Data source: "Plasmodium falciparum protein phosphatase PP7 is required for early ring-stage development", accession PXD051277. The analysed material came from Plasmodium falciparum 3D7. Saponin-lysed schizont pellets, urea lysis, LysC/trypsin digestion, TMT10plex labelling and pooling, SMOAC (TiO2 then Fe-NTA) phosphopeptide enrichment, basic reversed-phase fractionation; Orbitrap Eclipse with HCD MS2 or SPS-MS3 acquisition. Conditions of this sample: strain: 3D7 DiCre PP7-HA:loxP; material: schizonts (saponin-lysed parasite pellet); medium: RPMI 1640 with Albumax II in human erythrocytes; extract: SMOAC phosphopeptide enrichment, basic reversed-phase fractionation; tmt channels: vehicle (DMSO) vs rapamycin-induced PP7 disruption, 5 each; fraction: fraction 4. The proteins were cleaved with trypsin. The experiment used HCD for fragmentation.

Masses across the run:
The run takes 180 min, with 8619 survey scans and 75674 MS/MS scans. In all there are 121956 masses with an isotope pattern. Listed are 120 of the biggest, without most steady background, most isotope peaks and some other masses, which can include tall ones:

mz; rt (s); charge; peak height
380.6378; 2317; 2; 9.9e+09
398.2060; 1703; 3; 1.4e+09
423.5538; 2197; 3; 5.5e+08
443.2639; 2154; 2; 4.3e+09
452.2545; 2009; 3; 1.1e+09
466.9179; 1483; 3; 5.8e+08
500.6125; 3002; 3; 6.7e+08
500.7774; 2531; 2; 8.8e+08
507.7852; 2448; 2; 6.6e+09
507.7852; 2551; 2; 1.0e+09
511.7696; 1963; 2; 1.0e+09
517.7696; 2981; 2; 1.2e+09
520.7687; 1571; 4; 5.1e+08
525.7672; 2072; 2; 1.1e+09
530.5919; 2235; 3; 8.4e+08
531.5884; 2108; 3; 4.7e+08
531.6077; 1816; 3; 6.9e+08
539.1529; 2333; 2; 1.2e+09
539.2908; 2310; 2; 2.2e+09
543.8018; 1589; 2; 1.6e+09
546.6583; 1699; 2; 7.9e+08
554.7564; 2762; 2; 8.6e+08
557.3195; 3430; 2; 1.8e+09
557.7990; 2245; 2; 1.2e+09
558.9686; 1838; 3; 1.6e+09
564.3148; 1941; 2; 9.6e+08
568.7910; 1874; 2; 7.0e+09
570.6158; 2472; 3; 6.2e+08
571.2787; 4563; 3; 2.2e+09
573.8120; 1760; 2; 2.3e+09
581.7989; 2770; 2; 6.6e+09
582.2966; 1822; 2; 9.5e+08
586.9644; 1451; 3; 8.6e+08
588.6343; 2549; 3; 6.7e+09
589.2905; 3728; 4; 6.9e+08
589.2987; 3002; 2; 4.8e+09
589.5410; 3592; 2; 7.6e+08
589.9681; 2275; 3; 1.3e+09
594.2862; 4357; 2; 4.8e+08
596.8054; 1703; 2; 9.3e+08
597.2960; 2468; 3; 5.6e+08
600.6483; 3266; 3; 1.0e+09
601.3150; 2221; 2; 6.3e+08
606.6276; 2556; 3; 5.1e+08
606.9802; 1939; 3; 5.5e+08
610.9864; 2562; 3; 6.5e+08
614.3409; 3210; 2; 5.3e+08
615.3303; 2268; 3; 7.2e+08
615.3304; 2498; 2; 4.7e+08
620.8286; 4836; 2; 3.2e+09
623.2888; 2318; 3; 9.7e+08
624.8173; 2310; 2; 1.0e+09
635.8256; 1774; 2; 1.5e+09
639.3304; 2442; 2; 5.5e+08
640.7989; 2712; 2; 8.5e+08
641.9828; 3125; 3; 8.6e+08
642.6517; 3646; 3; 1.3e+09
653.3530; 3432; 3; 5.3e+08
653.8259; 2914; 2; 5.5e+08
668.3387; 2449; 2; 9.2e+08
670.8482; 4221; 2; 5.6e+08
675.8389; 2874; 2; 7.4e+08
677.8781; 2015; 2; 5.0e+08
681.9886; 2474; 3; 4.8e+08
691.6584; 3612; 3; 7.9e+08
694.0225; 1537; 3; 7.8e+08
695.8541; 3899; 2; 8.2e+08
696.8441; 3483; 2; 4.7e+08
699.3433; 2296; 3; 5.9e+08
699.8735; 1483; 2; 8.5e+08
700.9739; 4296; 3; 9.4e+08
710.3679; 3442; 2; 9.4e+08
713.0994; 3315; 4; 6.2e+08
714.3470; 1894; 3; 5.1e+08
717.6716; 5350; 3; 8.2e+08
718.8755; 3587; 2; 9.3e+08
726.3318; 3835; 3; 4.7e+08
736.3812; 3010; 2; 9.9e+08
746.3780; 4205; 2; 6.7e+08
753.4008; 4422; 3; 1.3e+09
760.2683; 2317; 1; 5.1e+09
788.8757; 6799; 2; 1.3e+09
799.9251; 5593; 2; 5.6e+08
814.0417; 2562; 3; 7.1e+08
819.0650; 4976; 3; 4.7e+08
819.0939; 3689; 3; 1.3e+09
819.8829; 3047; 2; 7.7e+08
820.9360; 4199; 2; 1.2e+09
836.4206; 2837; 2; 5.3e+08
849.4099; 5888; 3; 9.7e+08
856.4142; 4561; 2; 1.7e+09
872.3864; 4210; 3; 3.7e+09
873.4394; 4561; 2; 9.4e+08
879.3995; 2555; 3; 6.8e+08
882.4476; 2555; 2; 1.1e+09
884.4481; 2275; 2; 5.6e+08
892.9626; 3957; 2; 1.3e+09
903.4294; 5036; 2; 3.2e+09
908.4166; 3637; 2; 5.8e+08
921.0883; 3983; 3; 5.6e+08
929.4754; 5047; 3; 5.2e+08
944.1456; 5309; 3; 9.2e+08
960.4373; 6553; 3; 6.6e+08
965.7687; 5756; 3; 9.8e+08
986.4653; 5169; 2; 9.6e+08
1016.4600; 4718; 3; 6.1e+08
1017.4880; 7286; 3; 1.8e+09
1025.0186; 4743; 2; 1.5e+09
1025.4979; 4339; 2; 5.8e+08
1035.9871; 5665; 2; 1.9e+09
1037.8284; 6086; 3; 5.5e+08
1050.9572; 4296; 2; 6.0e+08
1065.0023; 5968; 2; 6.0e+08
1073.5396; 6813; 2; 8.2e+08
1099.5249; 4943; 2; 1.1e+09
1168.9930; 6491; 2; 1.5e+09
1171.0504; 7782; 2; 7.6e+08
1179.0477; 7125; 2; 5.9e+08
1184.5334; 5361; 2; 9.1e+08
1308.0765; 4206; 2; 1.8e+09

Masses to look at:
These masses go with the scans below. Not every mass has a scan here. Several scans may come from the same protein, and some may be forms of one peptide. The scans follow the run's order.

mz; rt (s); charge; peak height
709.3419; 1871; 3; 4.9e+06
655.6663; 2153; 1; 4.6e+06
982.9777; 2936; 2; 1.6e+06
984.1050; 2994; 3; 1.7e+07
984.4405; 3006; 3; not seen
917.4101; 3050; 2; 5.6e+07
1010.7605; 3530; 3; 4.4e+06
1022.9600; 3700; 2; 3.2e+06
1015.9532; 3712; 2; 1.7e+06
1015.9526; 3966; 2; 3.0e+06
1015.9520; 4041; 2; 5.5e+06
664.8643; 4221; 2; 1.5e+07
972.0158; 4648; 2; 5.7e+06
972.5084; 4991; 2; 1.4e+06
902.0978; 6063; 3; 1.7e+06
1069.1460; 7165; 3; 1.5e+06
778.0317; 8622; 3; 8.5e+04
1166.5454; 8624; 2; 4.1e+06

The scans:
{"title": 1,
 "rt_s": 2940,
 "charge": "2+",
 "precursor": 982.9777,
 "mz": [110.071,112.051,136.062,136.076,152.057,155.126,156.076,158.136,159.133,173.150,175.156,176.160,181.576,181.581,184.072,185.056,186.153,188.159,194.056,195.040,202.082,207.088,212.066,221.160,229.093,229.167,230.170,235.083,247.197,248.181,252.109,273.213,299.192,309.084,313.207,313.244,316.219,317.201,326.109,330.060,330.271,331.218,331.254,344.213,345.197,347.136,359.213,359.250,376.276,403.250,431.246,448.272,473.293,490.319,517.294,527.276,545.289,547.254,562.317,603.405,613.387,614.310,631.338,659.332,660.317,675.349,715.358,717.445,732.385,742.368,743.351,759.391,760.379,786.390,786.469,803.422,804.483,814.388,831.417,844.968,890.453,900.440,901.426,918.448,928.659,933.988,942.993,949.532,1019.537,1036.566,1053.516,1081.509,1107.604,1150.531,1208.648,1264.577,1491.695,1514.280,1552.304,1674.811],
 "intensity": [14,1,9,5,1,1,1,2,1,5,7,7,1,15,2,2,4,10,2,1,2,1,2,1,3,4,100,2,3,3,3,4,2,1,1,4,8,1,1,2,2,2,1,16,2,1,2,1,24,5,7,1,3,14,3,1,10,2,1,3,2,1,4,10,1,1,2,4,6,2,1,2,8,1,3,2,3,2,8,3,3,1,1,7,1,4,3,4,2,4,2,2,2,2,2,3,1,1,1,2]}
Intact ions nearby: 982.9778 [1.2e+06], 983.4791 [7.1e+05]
Candidate: [+229.1629]-NSNNTASYS[+79.9663]NINK[+229.1629], high, 99%
Source protein: Uncharacterized protein (PF3D7_1003000, Q8IK06)
Peak assignments: 230.17 intact tag, 376.28 y1, 344.21 b1, 490.32 y2, 659.33 b4, 545.29 b3, 760.38 b5, 831.42 b6, 316.22 a1, 918.45 b7, 431.25 b2, 732.39 a5, 136.08 imm(Y), 403.25 a2, 933.99 prec-H3PO4^2+, 1036.57 y7-H3PO4, 717.45 y4, 631.34 a4, 949.53 y6-H3PO4, 473.29 y2-NH3, 786.47 y5-H3PO4, 603.41 y3, 1264.58 b10-H3PO4, 890.45 a7, 517.29 a3, 803.42 a6, 742.37 b5-H2O, 1208.65 y9-H3PO4, 1107.60 y8-H3PO4, 1053.52 a8, 1150.53 b9-H3PO4, 1081.51 b8, 814.39 b6-NH3, 527.28 b3-H2O, 901.43 b7-NH3, 900.44 b7-H2O, 1491.70 b12-H3PO4, 359.25 y1-NH3, 743.35 b5-NH3

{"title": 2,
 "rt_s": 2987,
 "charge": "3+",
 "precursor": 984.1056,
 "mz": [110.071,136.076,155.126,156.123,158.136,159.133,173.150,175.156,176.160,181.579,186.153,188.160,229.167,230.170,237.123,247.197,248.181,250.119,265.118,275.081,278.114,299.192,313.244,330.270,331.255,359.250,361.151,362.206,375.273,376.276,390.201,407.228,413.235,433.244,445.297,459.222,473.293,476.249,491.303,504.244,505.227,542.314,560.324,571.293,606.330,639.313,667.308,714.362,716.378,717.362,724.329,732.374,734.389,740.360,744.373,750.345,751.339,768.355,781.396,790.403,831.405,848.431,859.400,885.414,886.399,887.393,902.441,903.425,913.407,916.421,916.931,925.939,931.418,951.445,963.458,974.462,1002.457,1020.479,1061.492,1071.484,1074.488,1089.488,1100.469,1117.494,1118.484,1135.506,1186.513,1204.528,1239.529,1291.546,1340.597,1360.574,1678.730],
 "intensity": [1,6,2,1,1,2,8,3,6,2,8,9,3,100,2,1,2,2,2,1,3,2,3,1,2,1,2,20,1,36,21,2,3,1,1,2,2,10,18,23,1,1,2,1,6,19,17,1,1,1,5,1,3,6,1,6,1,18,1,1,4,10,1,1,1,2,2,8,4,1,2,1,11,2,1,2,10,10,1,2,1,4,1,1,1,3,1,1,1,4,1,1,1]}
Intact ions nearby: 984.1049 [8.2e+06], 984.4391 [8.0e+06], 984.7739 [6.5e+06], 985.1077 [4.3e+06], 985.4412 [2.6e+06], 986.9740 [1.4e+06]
Candidate: [+229.1629]-C[+57.0215]NYTYASSDS[+79.9663]K[+229.1629]DGDNQDDK[+229.1629], fairly high, 90%; or [+229.1629]-C[+57.0215]NYTYASS[+79.9663]DSK[+229.1629]DGDNQDDK[+229.1629], very low, 10%
The fragments leave the site open.
Source protein: Oxidation resistance protein 1 (PF3D7_1344100, C0H5G9)
Peak assignments, assuming the first: 230.17 intact tag, 376.28 y1, 504.24 b2, 390.20 b1, 362.21 a1, 639.31 a3, 768.36 b4, 491.30 y2, 667.31 b3, 931.42 b5, 848.43 y5, 1020.48 y7, 476.25 a2, 1002.46 b6, 903.43 a5, 750.35 b4-H2O, 740.36 a4, 606.33 y3, 136.08 imm(Y), 831.41 y5-NH3, 1291.55 b9, 1089.49 b7, 913.41 b5-H2O, 734.39 y4, 1135.51 y8, 278.11 int(NY), 974.46 a6, 473.29 y2-H2O, 916.93 b12-H3PO4^2+, 1071.48 b7-H2O, 250.12 int(NY-CO), 237.12 int(YT-CO), 265.12 int(YT), 951.45 prec-H3PO4^3+, 925.94 y13-H3PO4^2+, 1061.49 a7, 717.36 y4-NH3, 1360.57 b10-H3PO4, 781.40 y10-H3PO4^2+, 1117.49 y8-H2O, 716.38 y4-H2O, 1118.48 y8-NH3, 963.46 y6, 359.25 y1-NH3

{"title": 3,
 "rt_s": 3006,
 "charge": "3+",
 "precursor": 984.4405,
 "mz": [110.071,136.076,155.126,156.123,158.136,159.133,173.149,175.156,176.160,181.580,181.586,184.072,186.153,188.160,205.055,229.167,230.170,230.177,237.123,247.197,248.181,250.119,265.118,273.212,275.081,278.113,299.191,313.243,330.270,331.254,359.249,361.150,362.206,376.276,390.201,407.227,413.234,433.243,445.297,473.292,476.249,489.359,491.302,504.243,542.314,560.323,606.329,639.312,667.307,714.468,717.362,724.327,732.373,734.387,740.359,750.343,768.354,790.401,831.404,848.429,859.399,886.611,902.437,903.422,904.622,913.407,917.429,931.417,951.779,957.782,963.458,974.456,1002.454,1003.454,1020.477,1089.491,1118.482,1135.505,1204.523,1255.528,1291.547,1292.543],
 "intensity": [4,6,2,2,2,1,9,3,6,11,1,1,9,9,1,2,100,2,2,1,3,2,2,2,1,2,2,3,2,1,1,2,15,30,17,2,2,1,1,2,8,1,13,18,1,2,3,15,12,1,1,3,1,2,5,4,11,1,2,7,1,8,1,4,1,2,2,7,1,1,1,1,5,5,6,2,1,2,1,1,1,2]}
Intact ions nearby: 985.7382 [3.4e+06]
Candidate: [+229.1629]-C[+57.0215]NYTYASS[+79.9663]DSK[+229.1629]DGDNQDDK[+229.1629] at M+1, low, 45%; or [+229.1629]-C[+57.0215]NYTYASSDS[+79.9663]K[+229.1629]DGDNQDDK[+229.1629] at M+1, low, 45%; or [+229.1629]-C[+57.0215]NYTYAS[+79.9663]SDSK[+229.1629]DGDNQDDK[+229.1629] at M+1, very low, 5%
The fragments leave the site open.
Source protein: Oxidation resistance protein 1 (PF3D7_1344100, C0H5G9)
Peak assignments, assuming the first: 230.17 intact tag, 376.28 y1, 504.24 b2, 390.20 b1, 639.31 a3, 362.21 a1, 491.30 y2, 667.31 b3, 768.35 b4, 476.25 a2, 931.42 b5, 848.43 y5, 136.08 imm(Y), 1020.48 y7, 740.36 a4, 1003.45 y7-NH3, 1002.45 b6, 903.42 a5, 750.34 b4-H2O, 606.33 y3, 831.40 y5-NH3, 913.41 b5-H2O, 237.12 int(YT-CO), 560.32 int(DSK[+229.1629]), 1089.49 b7, 734.39 y4, 473.29 y2-H2O, 250.12 int(NY-CO), 278.11 int(NY), 265.12 int(YT), 1135.51 y8, 963.46 y6, 445.30 int(SK[+229.1629]), 790.40 y10^2+, 974.46 a6, 717.36 y4-NH3, 1118.48 y8-NH3, 542.31 int(DSK[+229.1629]-H2O), 359.25 y1-NH3

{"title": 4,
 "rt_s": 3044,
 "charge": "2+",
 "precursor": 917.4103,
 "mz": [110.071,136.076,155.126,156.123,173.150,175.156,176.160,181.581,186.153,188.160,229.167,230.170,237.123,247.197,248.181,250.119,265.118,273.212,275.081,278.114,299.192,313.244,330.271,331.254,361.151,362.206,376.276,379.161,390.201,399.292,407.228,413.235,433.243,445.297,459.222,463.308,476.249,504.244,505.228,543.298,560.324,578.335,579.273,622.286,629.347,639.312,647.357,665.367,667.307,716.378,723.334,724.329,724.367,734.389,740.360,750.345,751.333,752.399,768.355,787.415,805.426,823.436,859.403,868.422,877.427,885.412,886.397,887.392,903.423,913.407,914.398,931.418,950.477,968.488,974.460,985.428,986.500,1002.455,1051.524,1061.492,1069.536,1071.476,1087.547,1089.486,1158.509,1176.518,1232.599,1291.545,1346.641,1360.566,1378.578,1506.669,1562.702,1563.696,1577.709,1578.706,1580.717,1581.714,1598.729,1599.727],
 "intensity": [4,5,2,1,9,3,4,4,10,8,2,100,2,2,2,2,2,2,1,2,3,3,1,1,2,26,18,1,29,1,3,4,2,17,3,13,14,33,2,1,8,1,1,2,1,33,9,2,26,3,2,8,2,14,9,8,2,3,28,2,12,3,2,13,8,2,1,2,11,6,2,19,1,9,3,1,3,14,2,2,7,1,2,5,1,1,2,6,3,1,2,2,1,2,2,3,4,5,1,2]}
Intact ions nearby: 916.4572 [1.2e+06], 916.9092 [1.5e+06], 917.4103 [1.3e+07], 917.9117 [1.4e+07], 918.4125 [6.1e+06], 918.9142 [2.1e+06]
Compared with scan 2, this peptide measures about 1116.49 Da lighter. Recurring here: scan 2's b2, b3, b4, b5, b6, b7, b9 and y1.
Candidate: [+229.1629]-C[+57.0215]NYTYASSDS[+79.9663]K[+229.1629], low, 55%; or [+229.1629]-C[+57.0215]NYTYASS[+79.9663]DSK[+229.1629], very low, 35%; or [+229.1629]-C[+57.0215]NYTYAS[+79.9663]SDSK[+229.1629], very low, 5%
The fragments leave the site open.
Source protein: Oxidation resistance protein 1 (PF3D7_1344100, C0H5G9)
Peak assignments, assuming the first: 230.17 intact tag, 504.24 b2, 639.31 a3, 390.20 b1, 768.36 b4, 667.31 b3, 362.21 a1, 931.42 b5, 376.28 y1, 445.30 y2-H3PO4, 476.25 a2, 1002.46 b6, 734.39 y5-H3PO4, 868.42 prec-H3PO4^2+, 805.43 y6-H3PO4, 903.42 a5, 740.36 a4, 647.36 y4-H3PO4, 968.49 y7-H3PO4, 750.35 b4-H2O, 560.32 y3-H3PO4, 1069.54 y8-H3PO4, 1291.55 b9, 913.41 b5-H2O, 1089.49 b7, 136.08 imm(Y), 974.46 a6, 1346.64 y10-H3PO4, 361.15 int(NYT-H2O), 1232.60 y9-H3PO4, 278.11 int(NY), 1061.49 a7, 250.12 int(NY-CO), 914.40 b5-NH3, 265.12 int(YT), 237.12 int(YT-CO), 751.33 b4-NH3, 1158.51 b8-H2O, 1176.52 b8, 1071.48 b7-H2O, 1360.57 b10-H3PO4, 379.16 int(NYT), 985.43 b6-NH3

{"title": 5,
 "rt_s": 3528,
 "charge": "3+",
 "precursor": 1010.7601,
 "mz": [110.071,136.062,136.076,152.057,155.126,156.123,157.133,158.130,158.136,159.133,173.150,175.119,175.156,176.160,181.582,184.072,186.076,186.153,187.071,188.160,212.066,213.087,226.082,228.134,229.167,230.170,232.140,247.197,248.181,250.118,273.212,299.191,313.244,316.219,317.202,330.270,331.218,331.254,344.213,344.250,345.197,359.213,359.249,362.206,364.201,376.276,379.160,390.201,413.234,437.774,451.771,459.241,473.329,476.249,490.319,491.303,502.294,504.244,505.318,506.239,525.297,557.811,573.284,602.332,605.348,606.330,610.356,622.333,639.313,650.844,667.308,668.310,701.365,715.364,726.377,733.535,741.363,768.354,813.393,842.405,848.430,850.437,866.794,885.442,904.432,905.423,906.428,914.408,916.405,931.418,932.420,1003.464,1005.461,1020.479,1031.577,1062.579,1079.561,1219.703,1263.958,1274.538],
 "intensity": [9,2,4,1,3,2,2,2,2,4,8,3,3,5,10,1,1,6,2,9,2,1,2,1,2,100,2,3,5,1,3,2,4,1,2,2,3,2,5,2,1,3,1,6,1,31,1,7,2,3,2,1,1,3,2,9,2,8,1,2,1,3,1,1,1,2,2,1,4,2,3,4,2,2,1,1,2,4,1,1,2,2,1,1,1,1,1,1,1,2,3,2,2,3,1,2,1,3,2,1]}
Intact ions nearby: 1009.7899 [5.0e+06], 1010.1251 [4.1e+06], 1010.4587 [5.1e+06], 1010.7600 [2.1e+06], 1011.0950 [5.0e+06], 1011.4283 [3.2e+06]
Candidate: [+229.1629]-C[+57.0215]NYTYAS[+79.9663]S[+79.9663]DSK[+229.1629]DGDNQDDK[+229.1629], very low, 30%; or [+229.1629]-C[+57.0215]NYTYAS[+79.9663]SDS[+79.9663]K[+229.1629]DGDNQDDK[+229.1629], very low, 25%; or [+229.1629]-C[+57.0215]NYTYASS[+79.9663]DS[+79.9663]K[+229.1629]DGDNQDDK[+229.1629], very low, 20%; or [+229.1629]-C[+57.0215]NYTY[+79.9663]ASS[+79.9663]DSK[+229.1629]DGDNQDDK[+229.1629], very low, 5%; or something unlisted, very low, 20%
The fragments leave the site open.
Source protein: Oxidation resistance protein 1 (PF3D7_1344100, C0H5G9)
Peak assignments, assuming the first: 230.17 intact tag, 376.28 y1, 491.30 y2, 504.24 b2, 390.20 b1, 362.21 a1, 768.35 b4, 639.31 a3, 136.08 imm(Y), 476.25 a2, 667.31 b3, 1020.48 y7, 848.43 y5, 606.33 y3, 931.42 b5, 379.16 int(NYT), 359.25 y1-NH3

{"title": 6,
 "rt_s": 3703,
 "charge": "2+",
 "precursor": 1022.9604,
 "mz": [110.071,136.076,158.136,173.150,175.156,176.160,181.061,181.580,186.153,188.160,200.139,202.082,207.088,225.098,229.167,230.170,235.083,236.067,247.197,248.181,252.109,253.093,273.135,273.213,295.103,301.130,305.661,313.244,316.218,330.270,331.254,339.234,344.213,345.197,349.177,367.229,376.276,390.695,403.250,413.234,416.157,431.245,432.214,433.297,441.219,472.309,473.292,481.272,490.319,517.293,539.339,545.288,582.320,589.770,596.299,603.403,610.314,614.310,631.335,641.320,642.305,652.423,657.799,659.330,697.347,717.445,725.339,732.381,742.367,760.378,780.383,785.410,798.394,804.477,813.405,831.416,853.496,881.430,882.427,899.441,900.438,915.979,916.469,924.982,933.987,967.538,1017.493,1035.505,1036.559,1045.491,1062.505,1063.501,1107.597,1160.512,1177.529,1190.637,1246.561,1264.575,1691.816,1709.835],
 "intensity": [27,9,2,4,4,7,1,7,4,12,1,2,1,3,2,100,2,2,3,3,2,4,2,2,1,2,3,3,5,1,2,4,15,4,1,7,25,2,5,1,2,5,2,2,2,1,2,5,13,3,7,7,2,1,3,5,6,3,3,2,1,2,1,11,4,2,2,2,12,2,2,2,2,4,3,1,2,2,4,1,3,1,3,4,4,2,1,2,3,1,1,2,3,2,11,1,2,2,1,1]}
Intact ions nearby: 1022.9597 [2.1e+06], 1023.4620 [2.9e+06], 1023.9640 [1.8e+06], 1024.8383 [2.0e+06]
Compared with scan 1, this peptide measures about 79.97 Da heavier. The peaks in common include scan 1's b1, b2, b3, b4, y1, y2, y3 and y4.
Candidate: [+229.1629]-NSNNT[+79.9663]AS[+79.9663]YSNINK[+229.1629], medium, 65%; or [+229.1629]-NSNNTAS[+79.9663]Y[+79.9663]SNINK[+229.1629], very low, 20%; or [+229.1629]-NSNNT[+79.9663]ASYS[+79.9663]NINK[+229.1629], very low, 10%
The fragments leave the site open.
Source protein: Uncharacterized protein (PF3D7_1003000, Q8IK06)
Peak assignments, assuming the first: 230.17 intact tag, 376.28 y1, 344.21 b1, 490.32 y2, 742.37 b5-H3PO4, 659.33 b4, 136.08 imm(Y), 545.29 b3, 431.25 b2, 316.22 a1, 603.40 y3, 403.25 a2, 804.48 y5, 813.41 b6-H3PO4, 1107.60 y8-H3PO4, 631.34 a4, 517.29 a3, 1036.56 y7-H3PO4, 717.45 y4, 473.29 y2-NH3, 641.32 b4-H2O, 967.54 y6, 642.31 b4-NH3, 413.23 b2-H2O, 472.31 y2-H2O

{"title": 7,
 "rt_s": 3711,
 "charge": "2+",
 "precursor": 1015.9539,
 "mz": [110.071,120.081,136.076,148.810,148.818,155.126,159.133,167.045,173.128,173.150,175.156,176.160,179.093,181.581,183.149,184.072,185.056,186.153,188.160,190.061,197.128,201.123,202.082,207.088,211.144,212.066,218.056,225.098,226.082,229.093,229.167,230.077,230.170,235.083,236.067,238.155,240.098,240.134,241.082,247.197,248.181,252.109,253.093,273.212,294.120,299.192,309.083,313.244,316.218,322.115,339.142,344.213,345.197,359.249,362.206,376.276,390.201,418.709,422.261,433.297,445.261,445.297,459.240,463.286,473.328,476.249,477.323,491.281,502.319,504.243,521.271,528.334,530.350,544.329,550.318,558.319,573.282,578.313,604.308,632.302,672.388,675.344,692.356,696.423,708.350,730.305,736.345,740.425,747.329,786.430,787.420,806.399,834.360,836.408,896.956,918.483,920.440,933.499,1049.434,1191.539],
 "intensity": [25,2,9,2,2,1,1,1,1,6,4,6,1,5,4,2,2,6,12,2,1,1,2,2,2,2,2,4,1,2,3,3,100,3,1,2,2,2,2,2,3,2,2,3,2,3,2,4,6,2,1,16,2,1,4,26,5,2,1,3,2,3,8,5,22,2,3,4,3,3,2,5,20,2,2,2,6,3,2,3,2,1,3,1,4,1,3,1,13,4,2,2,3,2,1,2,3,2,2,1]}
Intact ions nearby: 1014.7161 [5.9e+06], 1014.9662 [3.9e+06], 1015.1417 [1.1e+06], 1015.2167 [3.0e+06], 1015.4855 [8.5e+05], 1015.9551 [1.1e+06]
Candidate: [+229.1629]-NFSNNNSNSVT[+79.9663]S[+79.9663]K[+229.1629], very low, 30%; or [+229.1629]-NFSNNNSNS[+79.9663]VTS[+79.9663]K[+229.1629], very low, 30%; or [+229.1629]-NFSNNNS[+79.9663]NSVTS[+79.9663]K[+229.1629], very low, 25%; or [+229.1629]-NFSNNNS[+79.9663]NS[+79.9663]VTSK[+229.1629], very low, 5%
The fragments leave the site open.
Source protein: Uncharacterized protein (PF3D7_1003000, Q8IK06)
Peak assignments, assuming the first: 230.17 intact tag, 376.28 y1, 344.21 b1, 316.22 a1, 463.29 a2, 491.28 b2, 445.30 y2-H3PO4, 920.44 b6, 578.31 b3, 692.36 b4, 120.08 imm(F), 806.40 b5, 550.32 a3, 359.25 y1-NH3

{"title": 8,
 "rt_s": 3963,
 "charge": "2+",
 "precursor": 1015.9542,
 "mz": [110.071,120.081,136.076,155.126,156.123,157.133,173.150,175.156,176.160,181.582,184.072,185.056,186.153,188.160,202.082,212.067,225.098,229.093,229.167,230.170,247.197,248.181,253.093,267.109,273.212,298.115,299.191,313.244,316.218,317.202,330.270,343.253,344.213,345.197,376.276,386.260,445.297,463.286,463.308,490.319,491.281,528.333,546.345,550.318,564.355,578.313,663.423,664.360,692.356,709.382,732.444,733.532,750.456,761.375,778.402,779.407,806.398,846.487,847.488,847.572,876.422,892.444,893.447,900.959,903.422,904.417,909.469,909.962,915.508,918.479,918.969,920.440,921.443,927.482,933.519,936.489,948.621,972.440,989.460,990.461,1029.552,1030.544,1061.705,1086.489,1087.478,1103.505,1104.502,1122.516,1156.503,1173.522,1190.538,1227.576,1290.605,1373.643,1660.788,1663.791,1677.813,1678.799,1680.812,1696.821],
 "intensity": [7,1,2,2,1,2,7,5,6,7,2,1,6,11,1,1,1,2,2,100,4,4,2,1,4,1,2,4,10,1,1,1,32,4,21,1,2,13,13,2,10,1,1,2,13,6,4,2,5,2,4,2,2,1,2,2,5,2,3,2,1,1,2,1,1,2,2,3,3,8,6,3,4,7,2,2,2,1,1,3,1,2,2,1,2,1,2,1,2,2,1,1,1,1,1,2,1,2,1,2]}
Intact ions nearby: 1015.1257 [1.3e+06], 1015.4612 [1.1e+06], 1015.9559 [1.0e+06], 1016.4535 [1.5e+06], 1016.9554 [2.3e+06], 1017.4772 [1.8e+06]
Candidate: [+229.1629]-NFSNNNS[+79.9663]NS[+79.9663]VTSK[+229.1629], high, 98%
Source protein: Uncharacterized protein (PF3D7_1003000, Q8IK06)
Peak assignments: 230.17 intact tag, 344.21 b1, 376.28 y1, 564.36 y3, 463.29 a2, 463.31 y2, 316.22 a1, 491.28 b2, 578.31 b3, 806.40 b5, 692.36 b4, 732.44 y5-H3PO4, 663.42 y4, 920.44 b6, 550.32 a3, 664.36 a4, 846.49 y6-H3PO4, 445.30 y2-H2O, 778.40 a5, 893.45 a6 iso1, 1103.51 b8-H3PO4, 892.44 a6, 903.42 b6-NH3, 989.46 b7-H3PO4, 120.08 imm(F), 546.35 y3-H2O

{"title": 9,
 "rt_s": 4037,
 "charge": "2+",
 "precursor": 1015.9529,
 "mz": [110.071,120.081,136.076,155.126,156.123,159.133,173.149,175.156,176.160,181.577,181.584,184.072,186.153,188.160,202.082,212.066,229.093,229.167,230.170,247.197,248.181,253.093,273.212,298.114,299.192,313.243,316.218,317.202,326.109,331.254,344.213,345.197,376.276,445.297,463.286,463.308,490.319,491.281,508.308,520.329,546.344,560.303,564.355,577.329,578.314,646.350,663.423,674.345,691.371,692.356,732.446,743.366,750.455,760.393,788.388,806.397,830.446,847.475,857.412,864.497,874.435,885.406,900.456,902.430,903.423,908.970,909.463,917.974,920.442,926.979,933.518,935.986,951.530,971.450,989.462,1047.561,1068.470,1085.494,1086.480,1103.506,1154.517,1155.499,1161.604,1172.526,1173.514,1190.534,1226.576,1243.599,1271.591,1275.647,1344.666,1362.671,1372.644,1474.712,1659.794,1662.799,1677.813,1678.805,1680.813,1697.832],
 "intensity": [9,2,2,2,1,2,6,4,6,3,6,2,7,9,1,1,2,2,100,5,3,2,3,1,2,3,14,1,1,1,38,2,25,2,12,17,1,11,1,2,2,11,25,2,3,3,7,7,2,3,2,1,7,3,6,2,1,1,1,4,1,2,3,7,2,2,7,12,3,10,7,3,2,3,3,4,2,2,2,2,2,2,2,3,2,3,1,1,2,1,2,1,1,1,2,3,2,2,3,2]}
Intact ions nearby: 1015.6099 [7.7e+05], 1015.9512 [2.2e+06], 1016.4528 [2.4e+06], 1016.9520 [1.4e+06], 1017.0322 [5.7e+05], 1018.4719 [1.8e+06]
The same precursor as scan 8. A modification may sit on another residue here, which would move the fragments between the two sites. Recurring here: scan 8's b1, b2, y1, y2, y3 and y4.
Candidate: [+229.1629]-NFS[+79.9663]NNNS[+79.9663]NSVTSK[+229.1629], fairly high, 95%; or [+229.1629]-NFS[+79.9663]NNNSNS[+79.9663]VTSK[+229.1629], very low, 5%
The fragments leave the site open.
Source protein: Uncharacterized protein (PF3D7_1003000, Q8IK06)
Peak assignments, assuming the first: 230.17 intact tag, 344.21 b1, 564.36 y3, 376.28 y1, 463.31 y2, 316.22 a1, 463.29 a2, 491.28 b2, 560.30 b3-H3PO4, 902.43 b6-H3PO4, 750.46 y5, 674.35 b4-H3PO4, 933.52 y7-H3PO4, 663.42 y4, 788.39 b5-H3PO4, 1047.56 y8-H3PO4, 864.50 y6, 1161.60 y9-H3PO4, 732.45 y5-H2O, 184.07 int(NS-H2O), 445.30 y2-H2O, 546.34 y3-H2O, 120.08 imm(F), 229.09 int(NN), 202.08 int(NS), 1275.65 y10-H3PO4, 847.48 y6-NH3

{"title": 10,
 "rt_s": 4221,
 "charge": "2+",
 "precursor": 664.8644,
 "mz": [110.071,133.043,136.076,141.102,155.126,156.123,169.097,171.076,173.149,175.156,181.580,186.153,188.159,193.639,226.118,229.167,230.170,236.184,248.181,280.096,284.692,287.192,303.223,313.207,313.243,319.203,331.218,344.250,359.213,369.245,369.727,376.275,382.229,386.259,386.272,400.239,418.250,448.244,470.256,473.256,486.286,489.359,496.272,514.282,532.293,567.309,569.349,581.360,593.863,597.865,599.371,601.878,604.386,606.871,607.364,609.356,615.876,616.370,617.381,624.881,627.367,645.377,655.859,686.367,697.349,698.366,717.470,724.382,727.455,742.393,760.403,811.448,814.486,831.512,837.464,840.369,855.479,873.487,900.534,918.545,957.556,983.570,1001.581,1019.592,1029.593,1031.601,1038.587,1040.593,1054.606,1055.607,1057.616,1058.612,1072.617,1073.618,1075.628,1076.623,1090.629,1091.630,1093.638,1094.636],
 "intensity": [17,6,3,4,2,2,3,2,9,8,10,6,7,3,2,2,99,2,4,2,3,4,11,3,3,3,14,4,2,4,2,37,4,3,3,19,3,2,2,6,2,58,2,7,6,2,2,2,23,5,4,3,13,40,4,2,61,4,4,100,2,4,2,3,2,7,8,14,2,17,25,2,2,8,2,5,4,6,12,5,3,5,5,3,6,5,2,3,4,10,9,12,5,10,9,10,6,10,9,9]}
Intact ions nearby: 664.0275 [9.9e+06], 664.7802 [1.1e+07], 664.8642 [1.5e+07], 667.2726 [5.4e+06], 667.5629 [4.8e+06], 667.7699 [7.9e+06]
Candidate: [+229.1629]-TS[+79.9663]NLDIK[+229.1629], fairly high, 95%
Source protein: Uncharacterized protein (PF3D7_1003000, Q8IK06)
Peak assignments: 230.17 intact tag, 615.88 prec-H3PO4^2+, 489.36 y2, 376.28 y1, 400.24 b2-H3PO4, 742.39 b5-H3PO4, 331.22 b1, 604.39 y3, 900.53 y6-H3PO4, 303.22 a1, 717.47 y4, 831.51 y5, 514.28 b3-H3PO4, 840.37 b5, 855.48 b6-H3PO4, 814.49 y5-NH3, 655.86 prec-H2O^2+, 627.37 b4-H3PO4

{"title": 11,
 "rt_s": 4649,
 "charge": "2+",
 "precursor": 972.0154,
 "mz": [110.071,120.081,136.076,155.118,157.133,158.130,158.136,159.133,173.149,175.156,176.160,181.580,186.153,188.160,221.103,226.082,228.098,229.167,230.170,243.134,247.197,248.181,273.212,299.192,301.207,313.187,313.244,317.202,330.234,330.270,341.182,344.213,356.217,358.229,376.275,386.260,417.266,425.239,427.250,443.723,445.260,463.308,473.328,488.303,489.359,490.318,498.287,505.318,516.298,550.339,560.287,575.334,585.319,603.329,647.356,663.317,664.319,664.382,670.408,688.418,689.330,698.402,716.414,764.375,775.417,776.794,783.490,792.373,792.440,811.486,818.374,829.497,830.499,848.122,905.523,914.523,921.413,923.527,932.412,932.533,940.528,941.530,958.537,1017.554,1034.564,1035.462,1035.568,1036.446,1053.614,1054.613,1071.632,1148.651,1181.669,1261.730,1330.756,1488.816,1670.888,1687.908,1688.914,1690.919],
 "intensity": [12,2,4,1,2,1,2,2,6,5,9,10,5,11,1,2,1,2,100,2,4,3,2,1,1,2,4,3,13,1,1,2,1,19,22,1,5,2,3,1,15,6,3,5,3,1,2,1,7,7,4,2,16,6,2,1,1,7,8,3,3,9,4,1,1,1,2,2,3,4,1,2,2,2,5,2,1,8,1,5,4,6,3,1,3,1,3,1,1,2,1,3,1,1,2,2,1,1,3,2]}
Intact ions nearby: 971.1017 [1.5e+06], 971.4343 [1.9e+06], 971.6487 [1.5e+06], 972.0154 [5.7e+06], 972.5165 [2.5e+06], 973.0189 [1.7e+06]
Candidate: [+229.1629]-QSAS[+79.9663]IIELQNSSK[+229.1629], high, 99%
Source protein: Oxidation resistance protein 1 (PF3D7_1344100, C0H5G9)
Peak assignments: 230.17 intact tag, 376.28 y1, 358.23 b1, 585.32 b4-H3PO4, 445.26 b2, 330.23 a1, 698.40 b5-H3PO4, 550.34 y3, 516.30 b3, 664.38 y4, 463.31 y2, 488.30 a3, 417.27 a2, 905.52 y6, 940.53 b7-H3PO4, 811.49 b6-H3PO4, 792.44 y5, 1035.57 y7 iso1, 1034.56 y7, 427.25 b2-H2O, 647.36 y4-NH3, 498.29 b3-H2O, 775.42 y5-NH3, 1181.67 b9-H3PO4, 1053.61 b8-H3PO4, 356.22 int(IIE)

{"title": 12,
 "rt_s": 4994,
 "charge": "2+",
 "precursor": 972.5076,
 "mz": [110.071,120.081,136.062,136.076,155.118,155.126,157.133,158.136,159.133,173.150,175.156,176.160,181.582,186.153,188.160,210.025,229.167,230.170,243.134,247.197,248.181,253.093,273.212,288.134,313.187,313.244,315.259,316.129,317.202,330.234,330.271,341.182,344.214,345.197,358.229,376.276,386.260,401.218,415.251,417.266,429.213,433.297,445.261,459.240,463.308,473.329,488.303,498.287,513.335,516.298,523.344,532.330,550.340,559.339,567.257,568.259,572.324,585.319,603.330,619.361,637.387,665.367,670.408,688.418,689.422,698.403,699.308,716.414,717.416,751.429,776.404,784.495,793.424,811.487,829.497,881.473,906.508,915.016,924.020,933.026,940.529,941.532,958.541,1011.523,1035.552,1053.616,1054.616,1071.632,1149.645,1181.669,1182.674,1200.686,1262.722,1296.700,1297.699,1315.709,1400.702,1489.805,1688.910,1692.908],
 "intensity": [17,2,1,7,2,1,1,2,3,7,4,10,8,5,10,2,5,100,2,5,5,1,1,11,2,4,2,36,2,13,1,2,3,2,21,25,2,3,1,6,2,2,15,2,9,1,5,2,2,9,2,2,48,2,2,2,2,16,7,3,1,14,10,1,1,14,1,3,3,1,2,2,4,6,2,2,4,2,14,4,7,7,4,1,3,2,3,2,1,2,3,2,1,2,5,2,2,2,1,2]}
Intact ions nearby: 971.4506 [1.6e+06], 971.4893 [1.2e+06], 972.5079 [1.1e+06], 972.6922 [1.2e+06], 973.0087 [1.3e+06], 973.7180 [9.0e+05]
Relative to scan 11, the neutral mass is about 0.98 Da heavier. Recurring here: that scan's b1, b2, b3, y1 and y2.
Candidate: [+229.1629]-QSASIIELQN[+0.9840]S[+79.9663]SK[+229.1629], medium, 75%; or [+229.1629]-QSASIIELQ[+0.9840]NS[+79.9663]SK[+229.1629], very low, 15%
Source protein: Oxidation resistance protein 1 (PF3D7_1344100, C0H5G9)
Peak assignments, assuming the first: 230.17 intact tag, 376.28 y1, 358.23 b1, 585.32 b4-H2O, 445.26 b2, 698.40 b5-H2O, 330.23 a1, 463.31 y2, 516.30 b3, 941.53 b7-H2O iso1, 940.53 b7-H2O, 603.33 b4, 417.27 a2, 811.49 b6-H2O, 488.30 a3, 958.54 b7, 716.41 b5, 498.29 b3-H2O, 1296.70 b10-H2O, 829.50 b6, 1053.62 b8-H2O, 532.33 y3-H3PO4, 1181.67 b9-H2O, 1071.63 b8, 688.42 a5

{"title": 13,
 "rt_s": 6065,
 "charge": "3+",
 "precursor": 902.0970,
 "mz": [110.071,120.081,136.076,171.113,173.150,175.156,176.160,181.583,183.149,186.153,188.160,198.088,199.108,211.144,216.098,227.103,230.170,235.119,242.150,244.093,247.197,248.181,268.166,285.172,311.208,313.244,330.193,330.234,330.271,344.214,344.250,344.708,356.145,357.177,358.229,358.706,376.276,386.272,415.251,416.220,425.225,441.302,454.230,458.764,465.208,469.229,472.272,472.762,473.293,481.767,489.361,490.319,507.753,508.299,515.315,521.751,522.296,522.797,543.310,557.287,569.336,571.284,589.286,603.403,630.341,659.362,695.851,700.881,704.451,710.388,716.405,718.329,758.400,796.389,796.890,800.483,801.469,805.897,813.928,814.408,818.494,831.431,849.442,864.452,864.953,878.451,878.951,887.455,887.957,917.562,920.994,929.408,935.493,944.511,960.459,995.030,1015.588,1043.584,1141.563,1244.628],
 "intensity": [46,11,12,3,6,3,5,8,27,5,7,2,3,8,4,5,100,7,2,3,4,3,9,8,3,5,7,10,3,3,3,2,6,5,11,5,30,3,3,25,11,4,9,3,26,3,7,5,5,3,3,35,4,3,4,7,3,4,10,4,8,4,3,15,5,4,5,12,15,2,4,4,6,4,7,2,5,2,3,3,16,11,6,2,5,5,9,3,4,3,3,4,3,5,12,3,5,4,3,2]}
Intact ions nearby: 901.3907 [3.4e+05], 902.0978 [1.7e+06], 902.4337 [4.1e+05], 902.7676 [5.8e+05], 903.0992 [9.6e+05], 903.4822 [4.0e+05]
Candidate: [+229.1629]-RNS[+79.9663]FDLVYS[+79.9663]DSNVNTINK[+229.1629], low, 40%; or [+229.1629]-RNS[+79.9663]FDLVYSDS[+79.9663]NVNTINK[+229.1629], low, 40%; or [+229.1629]-RNS[+79.9663]FDLVY[+79.9663]SDSNVNTINK[+229.1629], very low, 20%
The fragments leave the site open.
Source protein: Oxidation resistance protein 1 (PF3D7_1344100, C0H5G9)
Peak assignments, assuming the first: 230.17 intact tag, 490.32 y2, 376.28 y1, 465.21 b5^2+, 416.22 b5-H3PO4^2+, 818.49 y5, 603.40 y3, 704.45 y4, 136.08 imm(Y), 120.08 imm(F), 831.43 b5-H3PO4, 285.17 b3-H3PO4^2+, 569.34 b3-H3PO4, 521.75 b6^2+, 473.29 y2-NH3, 801.47 y5-NH3, 472.76 b6-H3PO4^2+, 944.51 b6-H3PO4, 358.71 b4-H3PO4^2+, 1043.58 b7-H3PO4, 929.41 b5, 571.28 b7^2+, 716.41 b4-H3PO4, 522.30 b7-H3PO4^2+, 917.56 y6, 386.27 b1, 344.21 y4-NH3^2+, 1141.56 b7, 800.48 y5-H2O, 242.15 b2-NH3^2+

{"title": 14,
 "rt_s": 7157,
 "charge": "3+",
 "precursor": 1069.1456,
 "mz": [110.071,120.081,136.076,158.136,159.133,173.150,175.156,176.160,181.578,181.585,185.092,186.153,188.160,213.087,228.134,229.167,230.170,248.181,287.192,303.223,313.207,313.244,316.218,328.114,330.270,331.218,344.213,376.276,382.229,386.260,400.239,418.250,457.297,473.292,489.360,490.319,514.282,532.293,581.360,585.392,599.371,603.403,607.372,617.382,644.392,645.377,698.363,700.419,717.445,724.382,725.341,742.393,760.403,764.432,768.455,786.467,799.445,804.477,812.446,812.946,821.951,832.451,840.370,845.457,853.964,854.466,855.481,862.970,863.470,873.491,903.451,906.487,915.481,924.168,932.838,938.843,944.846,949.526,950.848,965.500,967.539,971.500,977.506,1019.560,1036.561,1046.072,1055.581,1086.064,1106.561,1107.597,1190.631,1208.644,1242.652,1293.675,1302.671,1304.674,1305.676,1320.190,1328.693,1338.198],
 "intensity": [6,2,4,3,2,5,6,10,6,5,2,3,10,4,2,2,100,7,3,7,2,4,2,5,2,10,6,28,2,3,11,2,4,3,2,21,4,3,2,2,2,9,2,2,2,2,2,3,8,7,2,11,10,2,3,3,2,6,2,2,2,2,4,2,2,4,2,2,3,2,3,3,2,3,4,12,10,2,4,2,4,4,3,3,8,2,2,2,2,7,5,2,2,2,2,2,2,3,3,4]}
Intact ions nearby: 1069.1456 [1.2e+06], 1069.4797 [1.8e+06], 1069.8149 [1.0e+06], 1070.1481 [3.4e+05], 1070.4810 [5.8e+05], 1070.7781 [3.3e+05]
Relative to scan 1, this peptide measures about 1240.47 Da heavier. Recurring here: scan 1's y1, y2, y3 and y4.
Candidate: [+229.1629]-TS[+79.9663]NLDIK[+229.1629]NS[+79.9663]NNT[+79.9663]AS[+79.9663]YSNINK[+229.1629], medium, 80%; or [+229.1629]-T[+79.9663]SNLDIK[+229.1629]NS[+79.9663]NNT[+79.9663]AS[+79.9663]YSNINK[+229.1629], very low, 10%; or [+229.1629]-TSNLDIK[+229.1629]NS[+79.9663]NNT[+79.9663]AS[+79.9663]YS[+79.9663]NINK[+229.1629], very low, 5%
The fragments leave the site open.
Source protein: Uncharacterized protein (PF3D7_1003000, Q8IK06)
Peak assignments, assuming the first: 230.17 intact tag, 376.28 y1, 490.32 y2, 400.24 b2-H3PO4, 742.39 b5-H3PO4, 331.22 b1, 603.40 y3, 1036.56 y7-H3PO4, 717.45 y4, 303.22 a1, 1107.60 y8-H3PO4, 804.48 y5, 514.28 b3-H3PO4, 136.08 imm(Y), 967.54 y6, 840.37 b5, 786.47 y5-H2O, 473.29 y2-NH3, 700.42 y4-NH3, 1293.68 b7-NH3, 949.53 y6-H2O, 855.48 b6-H3PO4, 585.39 y3-H2O, 725.34 b4

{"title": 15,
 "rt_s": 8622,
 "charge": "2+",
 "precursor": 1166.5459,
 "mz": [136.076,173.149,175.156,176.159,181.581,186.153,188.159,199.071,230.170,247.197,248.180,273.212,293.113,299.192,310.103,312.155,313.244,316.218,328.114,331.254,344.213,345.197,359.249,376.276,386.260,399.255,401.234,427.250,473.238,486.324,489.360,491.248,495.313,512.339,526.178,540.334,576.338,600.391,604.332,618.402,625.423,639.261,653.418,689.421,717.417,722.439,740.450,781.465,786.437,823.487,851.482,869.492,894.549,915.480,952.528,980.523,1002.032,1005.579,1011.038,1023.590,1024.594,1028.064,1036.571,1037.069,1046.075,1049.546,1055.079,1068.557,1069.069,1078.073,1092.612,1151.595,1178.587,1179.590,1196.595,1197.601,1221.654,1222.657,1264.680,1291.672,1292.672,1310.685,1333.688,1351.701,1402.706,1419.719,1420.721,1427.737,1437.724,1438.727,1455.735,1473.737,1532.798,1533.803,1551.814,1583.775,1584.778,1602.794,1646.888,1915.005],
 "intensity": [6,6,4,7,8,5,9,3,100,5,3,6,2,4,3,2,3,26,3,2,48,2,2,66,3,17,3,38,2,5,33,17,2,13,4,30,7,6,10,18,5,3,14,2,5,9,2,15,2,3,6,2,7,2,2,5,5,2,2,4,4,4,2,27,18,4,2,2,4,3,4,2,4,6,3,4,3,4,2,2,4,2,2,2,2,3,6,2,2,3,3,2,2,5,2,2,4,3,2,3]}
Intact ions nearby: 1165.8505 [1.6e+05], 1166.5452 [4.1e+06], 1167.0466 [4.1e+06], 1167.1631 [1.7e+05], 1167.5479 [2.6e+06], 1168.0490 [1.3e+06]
Candidate: [+229.1629]-NM[+15.9949]LLS[+79.9663]EES[+79.9663]ELYEIK[+229.1629], high, 99%
Source protein: Uncharacterized protein (PF3D7_1003000, Q8IK06)
Peak assignments: 230.17 intact tag, 376.28 y1, 344.21 b1, 427.25 b2-CH4SO, 489.36 y2, 540.33 b3-CH4SO, 316.22 a1, 618.40 y3, 491.25 b2, 781.47 y4, 653.42 b4-CH4SO, 604.33 b3, 894.55 y5, 576.34 a3, 136.08 imm(Y), 600.39 y3-H2O, 717.42 b4, 1222.66 y8-H3PO4 iso1, 1092.61 y7-H3PO4, 1024.59 y6 iso1, 1023.59 y6, 1221.65 y8-H3PO4, 786.44 b5-H3PO4, 915.48 b6-H3PO4, 473.24 b2-H2O, 359.25 y1-NH3, 689.42 a4, 1005.58 y6-H2O

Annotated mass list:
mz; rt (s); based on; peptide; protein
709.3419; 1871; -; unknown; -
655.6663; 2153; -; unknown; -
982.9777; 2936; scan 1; [+229.1629]-NSNNTASYS[+79.9663]NINK[+229.1629]; Uncharacterized protein (Q8IK06)
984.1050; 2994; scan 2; [+229.1629]-C[+57.0215]NYTYASSDS[+79.9663]K[+229.1629]DGDNQDDK[+229.1629] (site uncertain); Oxidation resistance protein 1 (C0H5G9)
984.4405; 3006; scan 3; [+229.1629]-C[+57.0215]NYTYASS[+79.9663]DSK[+229.1629]DGDNQDDK[+229.1629] at M+1 (site uncertain); Oxidation resistance protein 1 (C0H5G9)
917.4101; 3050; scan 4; [+229.1629]-C[+57.0215]NYTYASSDS[+79.9663]K[+229.1629] (site uncertain); Oxidation resistance protein 1 (C0H5G9)
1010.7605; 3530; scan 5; [+229.1629]-C[+57.0215]NYTYAS[+79.9663]S[+79.9663]DSK[+229.1629]DGDNQDDK[+229.1629] (site uncertain); Oxidation resistance protein 1 (C0H5G9)
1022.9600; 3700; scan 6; [+229.1629]-NSNNT[+79.9663]AS[+79.9663]YSNINK[+229.1629] (site uncertain); Uncharacterized protein (Q8IK06)
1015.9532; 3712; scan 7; [+229.1629]-NFSNNNSNSVT[+79.9663]S[+79.9663]K[+229.1629] (site uncertain); Uncharacterized protein (Q8IK06)
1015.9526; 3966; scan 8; [+229.1629]-NFSNNNS[+79.9663]NS[+79.9663]VTSK[+229.1629]; Uncharacterized protein (Q8IK06)
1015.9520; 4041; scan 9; [+229.1629]-NFS[+79.9663]NNNS[+79.9663]NSVTSK[+229.1629] (site uncertain); Uncharacterized protein (Q8IK06)
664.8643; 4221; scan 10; [+229.1629]-TS[+79.9663]NLDIK[+229.1629]; Uncharacterized protein (Q8IK06)
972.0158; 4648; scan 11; [+229.1629]-QSAS[+79.9663]IIELQNSSK[+229.1629]; Oxidation resistance protein 1 (C0H5G9)
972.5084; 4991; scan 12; [+229.1629]-QSASIIELQN[+0.9840]S[+79.9663]SK[+229.1629] (uncertain); Oxidation resistance protein 1 (C0H5G9)
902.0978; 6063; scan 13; [+229.1629]-RNS[+79.9663]FDLVYS[+79.9663]DSNVNTINK[+229.1629] (site uncertain); Oxidation resistance protein 1 (C0H5G9)
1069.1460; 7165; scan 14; [+229.1629]-TS[+79.9663]NLDIK[+229.1629]NS[+79.9663]NNT[+79.9663]AS[+79.9663]YSNINK[+229.1629] (site uncertain); Uncharacterized protein (Q8IK06)
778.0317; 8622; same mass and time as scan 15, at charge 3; [+229.1629]-NM[+15.9949]LLS[+79.9663]EES[+79.9663]ELYEIK[+229.1629]; Uncharacterized protein (Q8IK06)
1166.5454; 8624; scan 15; [+229.1629]-NM[+15.9949]LLS[+79.9663]EES[+79.9663]ELYEIK[+229.1629]; Uncharacterized protein (Q8IK06)

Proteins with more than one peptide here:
- Scans 1, 6, 7, 8, 9, 10, 14 and 15: 5 peptides of Uncharacterized protein (PF3D7_1003000, Q8IK06). These scans cover residues 778-791, 874-886 and 896-915 of its 1272 residues.
- Scans 2, 3, 4, 5, 11, 12 and 13: 4 peptides of Oxidation resistance protein 1 (PF3D7_1344100, C0H5G9). These scans cover residues 215-232, 493-505 and 680-698 of its 805 residues.